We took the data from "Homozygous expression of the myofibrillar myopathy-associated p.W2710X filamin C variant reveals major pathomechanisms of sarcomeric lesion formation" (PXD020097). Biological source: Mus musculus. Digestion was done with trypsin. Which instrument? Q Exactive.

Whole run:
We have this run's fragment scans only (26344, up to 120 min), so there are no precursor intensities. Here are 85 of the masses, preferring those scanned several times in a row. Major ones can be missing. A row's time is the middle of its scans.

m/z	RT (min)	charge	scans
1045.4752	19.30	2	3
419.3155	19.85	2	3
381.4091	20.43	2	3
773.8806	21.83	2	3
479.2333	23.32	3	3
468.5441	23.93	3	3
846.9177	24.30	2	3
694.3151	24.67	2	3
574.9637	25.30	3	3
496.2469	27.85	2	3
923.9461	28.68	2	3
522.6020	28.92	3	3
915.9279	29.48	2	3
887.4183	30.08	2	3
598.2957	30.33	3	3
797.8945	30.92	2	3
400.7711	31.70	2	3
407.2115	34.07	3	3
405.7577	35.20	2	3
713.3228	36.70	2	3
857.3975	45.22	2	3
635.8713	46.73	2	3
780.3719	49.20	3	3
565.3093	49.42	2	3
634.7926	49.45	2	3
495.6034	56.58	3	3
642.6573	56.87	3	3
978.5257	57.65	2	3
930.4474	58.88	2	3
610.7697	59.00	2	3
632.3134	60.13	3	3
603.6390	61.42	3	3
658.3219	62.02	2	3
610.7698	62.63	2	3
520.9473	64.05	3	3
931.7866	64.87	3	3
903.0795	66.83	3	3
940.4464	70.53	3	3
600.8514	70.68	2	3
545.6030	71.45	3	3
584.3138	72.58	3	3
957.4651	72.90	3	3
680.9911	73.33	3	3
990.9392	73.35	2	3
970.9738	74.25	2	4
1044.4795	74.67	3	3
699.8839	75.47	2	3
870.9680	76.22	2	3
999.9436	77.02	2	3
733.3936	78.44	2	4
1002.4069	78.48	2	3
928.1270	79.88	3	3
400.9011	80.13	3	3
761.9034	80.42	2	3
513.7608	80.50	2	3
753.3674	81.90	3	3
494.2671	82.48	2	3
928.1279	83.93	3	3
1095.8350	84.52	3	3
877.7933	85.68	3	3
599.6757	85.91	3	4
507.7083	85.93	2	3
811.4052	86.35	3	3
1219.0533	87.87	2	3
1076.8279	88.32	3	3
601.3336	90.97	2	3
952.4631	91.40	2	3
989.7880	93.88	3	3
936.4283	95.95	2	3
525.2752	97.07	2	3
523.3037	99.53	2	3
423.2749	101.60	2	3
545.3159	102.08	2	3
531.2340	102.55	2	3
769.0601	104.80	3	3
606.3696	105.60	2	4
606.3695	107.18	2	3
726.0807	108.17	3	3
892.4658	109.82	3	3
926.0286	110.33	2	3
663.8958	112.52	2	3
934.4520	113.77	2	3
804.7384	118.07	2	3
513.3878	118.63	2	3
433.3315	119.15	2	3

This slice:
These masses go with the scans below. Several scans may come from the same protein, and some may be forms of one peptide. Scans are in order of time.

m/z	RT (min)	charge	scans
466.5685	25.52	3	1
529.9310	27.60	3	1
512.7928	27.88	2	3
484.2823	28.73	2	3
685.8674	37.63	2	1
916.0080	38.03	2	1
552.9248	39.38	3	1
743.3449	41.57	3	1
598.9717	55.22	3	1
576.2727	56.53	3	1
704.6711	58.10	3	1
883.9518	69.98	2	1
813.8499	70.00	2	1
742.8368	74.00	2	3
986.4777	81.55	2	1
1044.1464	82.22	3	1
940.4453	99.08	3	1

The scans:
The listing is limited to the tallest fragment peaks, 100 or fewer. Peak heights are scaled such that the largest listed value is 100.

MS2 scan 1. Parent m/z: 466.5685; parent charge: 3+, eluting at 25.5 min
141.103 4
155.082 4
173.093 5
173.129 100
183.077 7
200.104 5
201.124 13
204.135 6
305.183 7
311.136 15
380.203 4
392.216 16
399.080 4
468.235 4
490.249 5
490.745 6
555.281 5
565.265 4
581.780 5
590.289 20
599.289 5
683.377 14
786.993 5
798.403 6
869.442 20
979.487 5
Labelled peaks: no assignments
Potential peptides: no peptide assigned

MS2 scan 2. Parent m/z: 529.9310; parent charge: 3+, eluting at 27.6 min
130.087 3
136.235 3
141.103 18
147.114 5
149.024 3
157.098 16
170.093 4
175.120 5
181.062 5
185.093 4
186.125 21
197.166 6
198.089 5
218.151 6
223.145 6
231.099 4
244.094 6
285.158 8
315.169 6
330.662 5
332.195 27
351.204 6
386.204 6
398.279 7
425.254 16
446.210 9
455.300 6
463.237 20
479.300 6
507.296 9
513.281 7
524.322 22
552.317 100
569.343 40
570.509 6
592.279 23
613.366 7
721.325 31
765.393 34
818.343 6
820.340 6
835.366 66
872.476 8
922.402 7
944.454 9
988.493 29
Labelled peaks: 147.114 y1 +K, 218.151 y2 +A, 332.195 y3 +N, 463.237 y4 +M, 592.279 y5 +E, 721.325 y6 +E, 835.366 y7 +N, 922.402 y8 +S, 186.125 b1 +[Carbamidomethyl]-K, 398.279 b3 +VL, 455.300 b4 +G, 569.343 b5 +N, 130.087 y1-NH3, 315.169 y3-NH3, 446.210 y4-NH3, 818.343 y7-NH3, 552.317 b5-NH3, 157.098 internal PS-CO, 185.093 internal PS, 244.094 internal NE, 285.158 internal LGN
Potential peptides: {"[Carbamidomethyl]-KVLGNPSNEEMNAK": "85%"}
From: Myosin light chain 1/3, skeletal muscle isoform (Myl1, P05977)

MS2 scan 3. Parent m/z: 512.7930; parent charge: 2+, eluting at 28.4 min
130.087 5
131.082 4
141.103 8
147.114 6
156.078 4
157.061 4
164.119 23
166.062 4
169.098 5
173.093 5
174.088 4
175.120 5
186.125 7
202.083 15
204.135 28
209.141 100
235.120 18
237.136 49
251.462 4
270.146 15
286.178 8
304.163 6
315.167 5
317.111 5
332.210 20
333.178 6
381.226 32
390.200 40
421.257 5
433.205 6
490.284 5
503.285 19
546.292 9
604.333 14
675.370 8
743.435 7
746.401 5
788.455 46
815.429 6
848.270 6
Labelled peaks: 147.114 y1 +K, 333.178 y2 +E[Carbamidomethyl], 390.200 y3 +G, 503.285 y4 +L, 604.333 y5 +T, 675.370 y6 +A, 788.455 y7 +L, 237.136 b2 +HV, 421.257 b4 +LA, 130.087 y1-NH3, 315.167 y2-H2O, 332.210 b3-H2O, 209.141 a2, 173.093 internal AT, 286.178 internal LAT
Potential peptides: {"HVLATLGE[Carbamidomethyl]K": "45%", "HVLATLGEK[Carbamidomethyl]": "25%"}
The fragments leave the site open.
From: Myosin light chain 1/3, skeletal muscle isoform (Myl1, P05977) (or a close relative), if the peptide is right

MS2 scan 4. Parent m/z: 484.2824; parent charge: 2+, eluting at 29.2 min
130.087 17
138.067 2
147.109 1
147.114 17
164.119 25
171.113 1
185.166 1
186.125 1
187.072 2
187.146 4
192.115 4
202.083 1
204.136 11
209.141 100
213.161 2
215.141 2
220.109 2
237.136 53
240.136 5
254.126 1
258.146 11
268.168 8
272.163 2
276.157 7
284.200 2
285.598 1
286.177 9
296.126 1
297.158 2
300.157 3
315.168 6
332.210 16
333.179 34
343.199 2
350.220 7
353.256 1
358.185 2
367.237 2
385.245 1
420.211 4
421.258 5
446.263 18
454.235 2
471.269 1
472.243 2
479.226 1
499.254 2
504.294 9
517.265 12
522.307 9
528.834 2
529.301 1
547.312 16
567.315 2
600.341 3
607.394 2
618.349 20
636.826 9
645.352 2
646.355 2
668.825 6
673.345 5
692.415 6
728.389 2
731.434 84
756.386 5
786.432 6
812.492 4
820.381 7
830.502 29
Labelled peaks: 147.114 y1 +K, 276.157 y2 +E, 333.179 y3 +G, 446.263 y4 +L, 547.312 y5 +T, 618.349 y6 +A, 731.434 y7 +L, 830.502 y8 +V, 237.136 b2 +HV, 350.220 b3 +L, 421.258 b4 +A, 522.307 b5 +T, 692.415 b7 +LG, 130.087 y1-NH3, 258.146 y2-H2O, 315.168 y3-H2O, 529.301 y5-H2O, 600.341 y6-H2O, 812.492 y8-H2O, 332.210 b3-H2O, 504.294 b5-H2O, 209.141 a2, 171.113 internal LG, 185.166 internal VL-CO, 187.072 internal GE, 187.146 internal TL-CO, 213.161 internal VL, 215.141 internal TL, 268.168 internal LAT-H2O, 272.163 internal TLG, 284.200 internal VLA, 286.177 internal LAT, 300.157 internal LGE, 343.199 internal ATLG, 385.245 internal VLAT
Potential peptides: {"HVLATLGEK": "99%"}
From: Myosin light chain 1/3, skeletal muscle isoform (Myl1, P05977) (or a close relative)

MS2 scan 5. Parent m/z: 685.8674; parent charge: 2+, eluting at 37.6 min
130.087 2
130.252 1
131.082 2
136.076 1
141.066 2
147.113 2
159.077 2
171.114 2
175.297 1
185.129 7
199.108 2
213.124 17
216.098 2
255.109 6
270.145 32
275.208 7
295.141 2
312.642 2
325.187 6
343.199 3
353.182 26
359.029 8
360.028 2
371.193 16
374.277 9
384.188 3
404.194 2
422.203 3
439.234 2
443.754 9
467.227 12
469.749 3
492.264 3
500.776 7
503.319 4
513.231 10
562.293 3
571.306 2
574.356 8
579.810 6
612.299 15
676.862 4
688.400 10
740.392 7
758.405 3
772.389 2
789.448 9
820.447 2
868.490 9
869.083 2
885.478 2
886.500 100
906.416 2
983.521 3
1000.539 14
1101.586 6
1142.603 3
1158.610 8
Labelled peaks: 147.113 y1 +K, 275.208 y2 +K, 374.277 y3 +V, 503.319 y4 +E, 574.356 y5 +A, 688.400 y6 +N, 789.448 y7 +T, 886.500 y8 +P, 443.754 y8(2+), 1000.539 y9 +N, 500.776 y9(2+), 1101.586 y10 +T, 1158.610 y11 +G, 579.810 y11(2+), 213.124 b2 +[Formyl]-AL, 270.145 b3 +G, 371.193 b4 +T, 130.087 y1-NH3, 868.490 y8-H2O, 983.521 y9-NH3, 492.264 y9-NH3(2+), 353.182 b4-H2O, 467.227 b5-H2O, 185.129 a2, 343.199 a4, 676.862 precursor-H2O(2+), 131.082 internal GT-CO, 141.066 internal GT-H2O, 159.077 internal GT, 171.114 internal LG, 199.108 internal PT, 216.098 internal TN, 384.188 internal PTNA, 513.231 internal PTNAE, 612.299 internal PTNAEV
Potential peptides: {"[Formyl]-ALGTNPTNAEVKK": "90%"}
From: Myosin light chain 1/3, skeletal muscle isoform (Myl1, P05977)

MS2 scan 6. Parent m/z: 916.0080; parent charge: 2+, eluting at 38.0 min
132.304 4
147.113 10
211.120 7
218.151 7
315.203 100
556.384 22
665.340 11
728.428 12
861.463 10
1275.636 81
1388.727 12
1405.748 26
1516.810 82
Labelled peaks: 147.113 y1 +K, 218.151 y2 +A, 315.203 y3 +P, 556.384 y5 +LK, 728.428 y7 +GD, 665.340 b6, 861.463 b8 +PV, 1275.636 b12, 1388.727 b13 +L, 1516.810 b14 +K, 211.120 b2-NH3
Potential peptides: {"ARPEPNPVIEGDLKPAK": "99%"}
From: NADH dehydrogenase [ubiquinone] 1 alpha subcomplex subunit 8 (Ndufa8, Q9DCJ5)

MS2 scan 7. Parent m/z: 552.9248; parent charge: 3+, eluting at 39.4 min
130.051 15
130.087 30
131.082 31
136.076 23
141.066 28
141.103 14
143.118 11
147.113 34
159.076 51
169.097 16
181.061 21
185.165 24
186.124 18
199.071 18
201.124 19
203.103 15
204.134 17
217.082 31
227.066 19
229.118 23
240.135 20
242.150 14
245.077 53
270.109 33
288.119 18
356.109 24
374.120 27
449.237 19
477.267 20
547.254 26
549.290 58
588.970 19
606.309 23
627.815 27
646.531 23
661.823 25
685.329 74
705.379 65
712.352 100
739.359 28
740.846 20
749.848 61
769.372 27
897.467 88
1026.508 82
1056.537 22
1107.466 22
Labelled peaks: 147.113 y1 +K, 549.290 y5, 712.352 y6 +Y, 897.467 y7 +K[Carbamidomethyl], 449.237 y7(2+), 1026.508 y8 +E, 627.815 y10(2+) +EV, 685.329 y11(2+) +D, 749.848 y12(2+) +E, 159.076 b2 +GT, 288.119 b3 +E, 130.087 y1-NH3, 740.846 y12-H2O(2+), 141.066 b2-H2O, 270.109 b3-H2O, 131.082 a2, 547.254 precursor-NH3(3+), 199.071 internal SE-H2O, 201.124 internal EV-CO, 217.082 internal SE, 227.066 internal ED-H2O, 229.118 internal EV, 245.077 internal ED, 356.109 internal EDE-H2O, 374.120 internal EDE, 136.076 immonium Y
Potential peptides: {"GTEDEVEK[Carbamidomethyl]YSESVK": "55%", "GTEDEVEKYSE[Carbamidomethyl]SVK": "15%"}
The fragments leave the site open.
From: Tropomyosin beta chain (Tpm2, P58774), if the peptide is right

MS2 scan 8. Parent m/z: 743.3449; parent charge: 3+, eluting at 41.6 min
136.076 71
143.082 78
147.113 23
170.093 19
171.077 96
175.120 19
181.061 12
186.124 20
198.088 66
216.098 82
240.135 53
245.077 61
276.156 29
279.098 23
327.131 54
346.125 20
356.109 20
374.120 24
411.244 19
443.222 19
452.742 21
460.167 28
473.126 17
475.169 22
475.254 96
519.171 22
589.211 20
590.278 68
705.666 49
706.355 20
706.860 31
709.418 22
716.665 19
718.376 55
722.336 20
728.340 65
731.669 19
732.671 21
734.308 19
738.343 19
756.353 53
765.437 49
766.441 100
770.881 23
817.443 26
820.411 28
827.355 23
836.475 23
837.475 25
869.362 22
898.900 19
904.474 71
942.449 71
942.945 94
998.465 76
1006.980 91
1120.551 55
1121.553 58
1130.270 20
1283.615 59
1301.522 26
Labelled peaks: 147.113 y1 +K, 276.156 y2 +E, 475.254 y4 +AQ, 590.278 y5 +D, 718.376 y6 +K, 817.443 y7 +V, 904.474 y8 +S, 452.742 y8(2+), 1120.551 y10 +SE, 1283.615 y11 +Y, 706.355 y12(2+) +K, 770.881 y13(2+) +E, 820.411 y14(2+) +V, 942.449 y16(2+) +DE, 1006.980 y17(2+) +E, 216.098 b2 +[Carbamidomethyl]-GT, 460.167 b4 +ED, 589.211 b5 +E, 998.465 y17-NH3(2+), 198.088 b2-H2O, 327.131 b3-H2O, 245.077 internal ED, 346.125 internal TED, 356.109 internal EDE-H2O, 374.120 internal EDE, 475.169 internal TEDE, 136.076 immonium Y, 706.860 y12(2+) iso1, 942.945 y16(2+) iso1, 1121.553 y10 iso1
Potential peptides: {"[Carbamidomethyl]-GTEDEVEKYSESVKDAQEK": "70%"}
From: Tropomyosin beta chain (Tpm2, P58774), if the peptide is right

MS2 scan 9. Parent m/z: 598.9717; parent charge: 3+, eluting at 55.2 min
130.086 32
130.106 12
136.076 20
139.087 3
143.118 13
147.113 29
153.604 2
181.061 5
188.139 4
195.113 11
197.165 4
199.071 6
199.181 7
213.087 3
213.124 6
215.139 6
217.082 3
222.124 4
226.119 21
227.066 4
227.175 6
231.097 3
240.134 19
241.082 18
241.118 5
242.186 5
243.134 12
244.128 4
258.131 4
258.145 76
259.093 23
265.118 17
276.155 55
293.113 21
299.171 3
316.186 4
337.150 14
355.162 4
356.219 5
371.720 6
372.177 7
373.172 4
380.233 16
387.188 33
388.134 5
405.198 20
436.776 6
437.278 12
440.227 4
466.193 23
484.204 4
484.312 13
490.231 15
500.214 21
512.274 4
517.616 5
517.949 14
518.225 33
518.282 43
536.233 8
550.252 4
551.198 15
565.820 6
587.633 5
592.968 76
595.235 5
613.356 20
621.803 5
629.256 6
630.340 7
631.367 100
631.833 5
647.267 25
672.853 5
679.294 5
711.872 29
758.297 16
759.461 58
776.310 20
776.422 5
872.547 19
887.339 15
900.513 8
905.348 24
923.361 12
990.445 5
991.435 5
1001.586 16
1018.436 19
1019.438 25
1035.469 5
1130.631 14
Labelled peaks: 147.113 y1 +K, 276.155 y2 +E, 405.198 y3 +E, 518.282 y4 +L, 631.367 y5 +L, 316.186 y5(2+), 759.461 y6 +K, 380.233 y6(2+), 872.547 y7 +I, 436.776 y7(2+), 1001.586 y8 +E, 1130.631 y9 +E, 565.820 y9(2+), 630.340 y10(2+) +E, 711.872 y11(2+) +Y, 517.616 y12(3+) +K, 373.172 b3 +EDK, 536.233 b4 +Y, 923.361 b7 +EEE, 130.086 y1-NH3, 258.145 y2-H2O, 387.188 y3-H2O, 613.356 y5-H2O, 371.720 y6-NH3(2+), 227.066 b2-H2O, 355.162 b3-H2O, 518.225 b4-H2O, 647.267 b5-H2O, 776.310 b6-H2O, 905.348 b7-H2O, 1018.436 b8-H2O, 217.082 a2, 592.968 precursor-H2O(3+), 199.181 internal LL-CO, 215.139 internal EI-CO, 227.175 internal LL, 231.097 internal EE-CO, 241.082 internal EE-H2O, 242.186 internal IK, 243.134 internal EI, 244.128 internal DK, 259.093 internal EE, 265.118 internal YE-CO, 293.113 internal YE, 356.219 internal LLE, 372.177 internal EEI, 388.134 internal EEE, 484.312 internal EIKL, 550.252 internal KYEE, 551.198 internal YEEE, 136.076 immonium Y, 1019.438 b8-H2O iso1
Potential peptides: {"EDKYEEEIKLLEEK": "99%"}
From: Tropomyosin beta chain (Tpm2, P58774)

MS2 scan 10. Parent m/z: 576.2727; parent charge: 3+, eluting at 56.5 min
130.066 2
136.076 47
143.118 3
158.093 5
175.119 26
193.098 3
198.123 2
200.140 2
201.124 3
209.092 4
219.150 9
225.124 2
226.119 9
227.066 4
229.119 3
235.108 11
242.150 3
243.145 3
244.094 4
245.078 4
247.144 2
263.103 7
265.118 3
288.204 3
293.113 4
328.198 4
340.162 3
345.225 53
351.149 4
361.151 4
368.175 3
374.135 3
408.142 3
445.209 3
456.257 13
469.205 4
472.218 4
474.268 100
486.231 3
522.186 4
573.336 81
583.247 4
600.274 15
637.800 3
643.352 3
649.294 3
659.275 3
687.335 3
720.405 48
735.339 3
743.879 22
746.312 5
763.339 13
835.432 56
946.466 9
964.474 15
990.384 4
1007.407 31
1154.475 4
Labelled peaks: 175.119 y1 +R, 288.204 y2 +L, 345.225 y3 +G, 474.268 y4 +E, 573.336 y5 +V, 720.405 y6 +F, 835.432 y7 +D, 964.474 y8 +E, 243.145 b2 +NK, 486.231 b4 +DQ, 600.274 b6 +GG, 763.339 b7 +Y, 1007.407 b9 +ED, 1154.475 b10 +F, 158.093 y1-NH3, 328.198 y3-NH3, 456.257 y4-H2O, 946.466 y8-H2O, 226.119 b2-NH3, 340.162 b3-H2O, 469.205 b4-NH3, 235.108 b4-NH3(2+), 583.247 b6-NH3, 746.312 b7-NH3, 990.384 b9-NH3, 735.339 a7, 201.124 internal VE-CO, 219.150 internal FV-CO, 227.066 internal ED-H2O, 229.119 internal VE, 244.094 internal DQ, 245.078 internal ED, 247.144 internal FV, 263.103 internal DF, 265.118 internal YE-CO, 293.113 internal YE, 408.142 internal YED, 136.076 immonium Y
Potential peptides: {"NKDQGGYEDFVEGLR": "99%"}
From: Myosin light chain 1/3, skeletal muscle isoform (Myl1, P05977)

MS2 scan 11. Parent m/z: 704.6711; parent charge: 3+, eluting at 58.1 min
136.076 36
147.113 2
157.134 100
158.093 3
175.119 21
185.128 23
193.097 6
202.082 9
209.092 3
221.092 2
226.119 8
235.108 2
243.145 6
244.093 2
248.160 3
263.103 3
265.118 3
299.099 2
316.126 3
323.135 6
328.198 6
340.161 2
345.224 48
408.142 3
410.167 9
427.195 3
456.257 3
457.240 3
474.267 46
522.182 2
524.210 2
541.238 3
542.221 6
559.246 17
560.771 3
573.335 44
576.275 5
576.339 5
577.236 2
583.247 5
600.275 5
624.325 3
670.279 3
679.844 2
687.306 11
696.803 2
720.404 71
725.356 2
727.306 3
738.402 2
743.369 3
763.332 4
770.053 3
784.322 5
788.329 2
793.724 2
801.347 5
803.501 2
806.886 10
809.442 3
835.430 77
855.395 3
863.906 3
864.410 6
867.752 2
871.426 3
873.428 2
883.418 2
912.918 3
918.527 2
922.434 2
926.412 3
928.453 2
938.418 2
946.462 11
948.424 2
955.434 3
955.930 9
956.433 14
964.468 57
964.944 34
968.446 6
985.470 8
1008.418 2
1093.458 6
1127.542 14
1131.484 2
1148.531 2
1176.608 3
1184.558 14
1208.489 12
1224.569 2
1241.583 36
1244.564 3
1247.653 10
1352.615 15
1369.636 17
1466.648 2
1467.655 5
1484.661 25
Relative to scan 10, this peptide measures about 385.20 Da heavier. Recurring here: scan 10's y1, y3, y4, y5, y6, y7 and y8. Shifted by that mass: that scan's b4 to 871.426 (b8 here), b6 to 985.470 (b10 here), b7 to 1148.531 (b11 here).
Labelled peaks: 175.119 y1 +R, 345.224 y3 +GL, 474.267 y4 +E, 573.335 y5 +V, 720.404 y6 +F, 835.430 y7 +D, 964.468 y8 +E, 1127.542 y9 +Y, 1184.558 y10 +G, 1241.583 y11 +G, 1369.636 y12 +Q, 1484.661 y13 +D, 806.886 y14(2+) +K, 863.906 y15(2+) +N, 185.128 b2 +AI, 743.369 b7, 871.426 b8 +Q, 928.453 b9 +G, 985.470 b10 +G, 1148.531 b11 +Y, 696.803 b13(2+) +ED, 158.093 y1-NH3, 328.198 y3-NH3, 456.257 y4-H2O, 457.240 y4-NH3, 946.462 y8-H2O, 1352.615 y12-NH3, 1466.648 y13-H2O, 855.395 y15-NH3(2+), 955.434 y17-H2O(2+), 955.930 y17-NH3(2+), 725.356 b7-H2O, 968.446 b10-NH3, 157.134 a2, 193.097 internal GY-CO, 202.082 internal SN, 221.092 internal GY, 235.108 internal DF-CO, 243.145 internal NK, 244.093 internal DQ, 263.103 internal DF, 316.126 internal SNN, 408.142 internal YED, 136.076 immonium Y, 864.410 y15(2+) iso1, 956.433 y17-NH3(2+) iso1
Potential peptides: {"AISNNKDQGGYEDFVEGLR": "99%"}
From: Myosin light chain 1/3, skeletal muscle isoform (Myl1, P05977)

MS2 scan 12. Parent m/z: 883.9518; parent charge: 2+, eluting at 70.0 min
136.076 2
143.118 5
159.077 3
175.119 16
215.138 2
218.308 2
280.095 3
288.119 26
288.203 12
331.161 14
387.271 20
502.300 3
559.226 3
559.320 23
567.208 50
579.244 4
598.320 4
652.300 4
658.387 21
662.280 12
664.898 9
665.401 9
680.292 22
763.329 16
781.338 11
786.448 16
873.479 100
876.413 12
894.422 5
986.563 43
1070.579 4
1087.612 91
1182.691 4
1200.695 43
Labelled peaks: 175.119 y1 +R, 288.203 y2 +L, 387.271 y3 +V, 502.300 y4 +D, 559.320 y5 +G, 658.387 y6 +V, 786.448 y7 +Q, 873.479 y8 +S, 986.563 y9 +L, 1087.612 y10 +T, 1200.695 y11 +I, 664.898 y12(2+) +K, 159.077 b2 +TG, 288.119 b3 +E, 567.208 b5 +C[Trioxidation]K, 680.292 b6 +I, 781.338 b7 +T, 894.422 b8 +L, 1070.579 y10-NH3, 1182.691 y11-H2O, 662.280 b6-H2O, 763.329 b7-H2O, 876.413 b8-H2O, 652.300 a6, 215.138 internal IT, 280.095 internal C[Trioxidation]K, 665.401 y12(2+) iso1
Potential peptides: {"TGEC[Trioxidation]KITLSQVGDVLR": "90%"}
From: Myosin light chain 1/3, skeletal muscle isoform (Myl1, P05977)

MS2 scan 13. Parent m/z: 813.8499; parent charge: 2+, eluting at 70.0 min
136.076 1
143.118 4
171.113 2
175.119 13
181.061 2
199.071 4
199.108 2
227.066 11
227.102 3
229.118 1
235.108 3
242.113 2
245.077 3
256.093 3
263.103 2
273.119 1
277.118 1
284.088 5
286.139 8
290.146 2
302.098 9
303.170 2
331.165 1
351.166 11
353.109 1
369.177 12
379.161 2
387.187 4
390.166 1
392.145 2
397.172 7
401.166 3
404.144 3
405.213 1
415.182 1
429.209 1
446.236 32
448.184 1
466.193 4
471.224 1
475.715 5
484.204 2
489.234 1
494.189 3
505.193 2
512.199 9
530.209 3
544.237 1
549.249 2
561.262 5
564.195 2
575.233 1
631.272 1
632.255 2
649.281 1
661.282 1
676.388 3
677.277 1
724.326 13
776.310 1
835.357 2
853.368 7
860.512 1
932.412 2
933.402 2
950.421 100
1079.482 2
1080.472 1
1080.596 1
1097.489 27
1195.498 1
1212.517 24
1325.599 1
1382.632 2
Labelled peaks: no assignments
Potential peptides: no confident match

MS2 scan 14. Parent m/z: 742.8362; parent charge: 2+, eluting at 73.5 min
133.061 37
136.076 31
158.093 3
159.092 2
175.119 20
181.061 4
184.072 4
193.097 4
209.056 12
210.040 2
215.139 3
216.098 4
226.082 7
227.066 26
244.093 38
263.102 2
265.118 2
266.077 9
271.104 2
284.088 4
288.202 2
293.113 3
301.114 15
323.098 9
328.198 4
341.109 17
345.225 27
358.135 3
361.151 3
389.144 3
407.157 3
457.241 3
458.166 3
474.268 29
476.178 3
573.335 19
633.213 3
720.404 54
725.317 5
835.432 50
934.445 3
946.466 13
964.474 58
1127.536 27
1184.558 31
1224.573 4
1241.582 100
Against scan 10, the neutral mass is about 242.14 Da lighter. The peaks in common include that scan's y1, y2, y3, y4, y5, y6, y7 and y8. Shifted by that mass: that scan's b4 to 244.093 (b2 here), b6 to 358.135 (b4 here).
Labelled peaks: 175.119 y1 +R, 288.202 y2 +L, 345.225 y3 +G, 474.268 y4 +E, 573.335 y5 +V, 720.404 y6 +F, 835.432 y7 +D, 964.474 y8 +E, 1127.536 y9 +Y, 1184.558 y10 +G, 1241.582 y11 +G, 244.093 b2 +DQ, 301.114 b3 +G, 358.135 b4 +G, 158.093 y1-NH3, 328.198 y3-NH3, 457.241 y4-NH3, 946.466 y8-H2O, 226.082 b2-H2O, 227.066 b2-NH3, 284.088 b3-NH3, 341.109 b4-NH3, 633.213 b6-NH3, 216.098 a2, 263.102 internal DF, 265.118 internal YE-CO, 293.113 internal YE, 407.157 internal GGYE, 136.076 immonium Y
Potential peptides: {"DQGGYEDFVEGLR": "99%"}
From: Myosin light chain 1/3, skeletal muscle isoform (Myl1, P05977)

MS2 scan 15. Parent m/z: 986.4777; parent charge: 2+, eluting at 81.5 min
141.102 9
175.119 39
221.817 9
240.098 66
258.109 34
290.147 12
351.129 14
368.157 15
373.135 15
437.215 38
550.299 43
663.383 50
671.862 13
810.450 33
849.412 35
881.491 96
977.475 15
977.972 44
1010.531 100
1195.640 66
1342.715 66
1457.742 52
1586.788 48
Labelled peaks: 175.119 y1 +R, 290.147 y2 +D, 437.215 y3 +F, 550.299 y4 +L, 663.383 y5 +L, 810.450 y6 +F, 881.491 y7 +A, 1010.531 y8 +E, 1195.640 y9 +K[Carbamidomethyl], 1342.715 y10 +F, 671.862 y10(2+), 1457.742 y11 +D, 1586.788 y12 +E, 258.109 b2 +EQ, 849.412 y13-NH3(2+), 240.098 b2-H2O, 368.157 b3-H2O, 977.475 precursor-H2O(2+), 977.972 precursor-NH3(2+), 373.135 internal QED
Potential peptides: {"EQQEDFK[Carbamidomethyl]EAFLLFDR": "90%"}
From: Myosin light chain 1/3, skeletal muscle isoform (Myl1, P05977)

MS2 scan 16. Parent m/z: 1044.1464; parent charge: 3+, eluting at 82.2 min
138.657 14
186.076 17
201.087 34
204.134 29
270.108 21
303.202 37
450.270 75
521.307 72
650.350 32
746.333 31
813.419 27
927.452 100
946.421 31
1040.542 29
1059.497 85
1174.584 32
Labelled peaks: no assignments
Potential peptides: none found

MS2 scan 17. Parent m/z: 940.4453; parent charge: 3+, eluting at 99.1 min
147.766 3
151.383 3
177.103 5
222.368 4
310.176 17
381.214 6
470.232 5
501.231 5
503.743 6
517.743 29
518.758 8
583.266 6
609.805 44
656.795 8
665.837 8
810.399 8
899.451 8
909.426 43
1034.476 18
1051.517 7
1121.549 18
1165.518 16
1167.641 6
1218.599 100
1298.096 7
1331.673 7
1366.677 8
Labelled peaks: no assignments
Potential peptides: no confident match

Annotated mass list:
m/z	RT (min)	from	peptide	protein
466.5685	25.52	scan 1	unknown	-
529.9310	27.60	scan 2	[Carbamidomethyl]-KVLGNPSNEEMNAK	Myl1
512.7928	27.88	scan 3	HVLATLGE[Carbamidomethyl]K (only a guess)	Myl1 (or a close relative), if the peptide is right
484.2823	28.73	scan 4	HVLATLGEK	Myl1 (or a close relative)
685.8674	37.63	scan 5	[Formyl]-ALGTNPTNAEVKK	Myl1
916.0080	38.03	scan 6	ARPEPNPVIEGDLKPAK	Ndufa8
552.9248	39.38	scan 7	GTEDEVEK[Carbamidomethyl]YSESVK (uncertain)	Tpm2, if the peptide is right
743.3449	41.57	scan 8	[Carbamidomethyl]-GTEDEVEKYSESVKDAQEK (uncertain)	Tpm2, if the peptide is right
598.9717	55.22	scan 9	EDKYEEEIKLLEEK	Tpm2
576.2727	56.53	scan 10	NKDQGGYEDFVEGLR	Myl1
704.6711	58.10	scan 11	AISNNKDQGGYEDFVEGLR	Myl1
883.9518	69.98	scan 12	TGEC[Trioxidation]KITLSQVGDVLR	Myl1
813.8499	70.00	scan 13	unknown	-
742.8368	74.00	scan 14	DQGGYEDFVEGLR	Myl1
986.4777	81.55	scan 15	EQQEDFK[Carbamidomethyl]EAFLLFDR	Myl1
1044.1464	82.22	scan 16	unknown	-
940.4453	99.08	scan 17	unknown	-

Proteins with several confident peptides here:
- Scans 2, 4, 5, 10, 11, 12, 14 and 15: 8 peptides of Myosin light chain 1/3, skeletal muscle isoform (Myl1, P05977). These scans cover residues 44-100, 113-131 and 148-156 of its 188 residues. 1 of the peptides could also come from a close relative. Scan 3 may belong here too.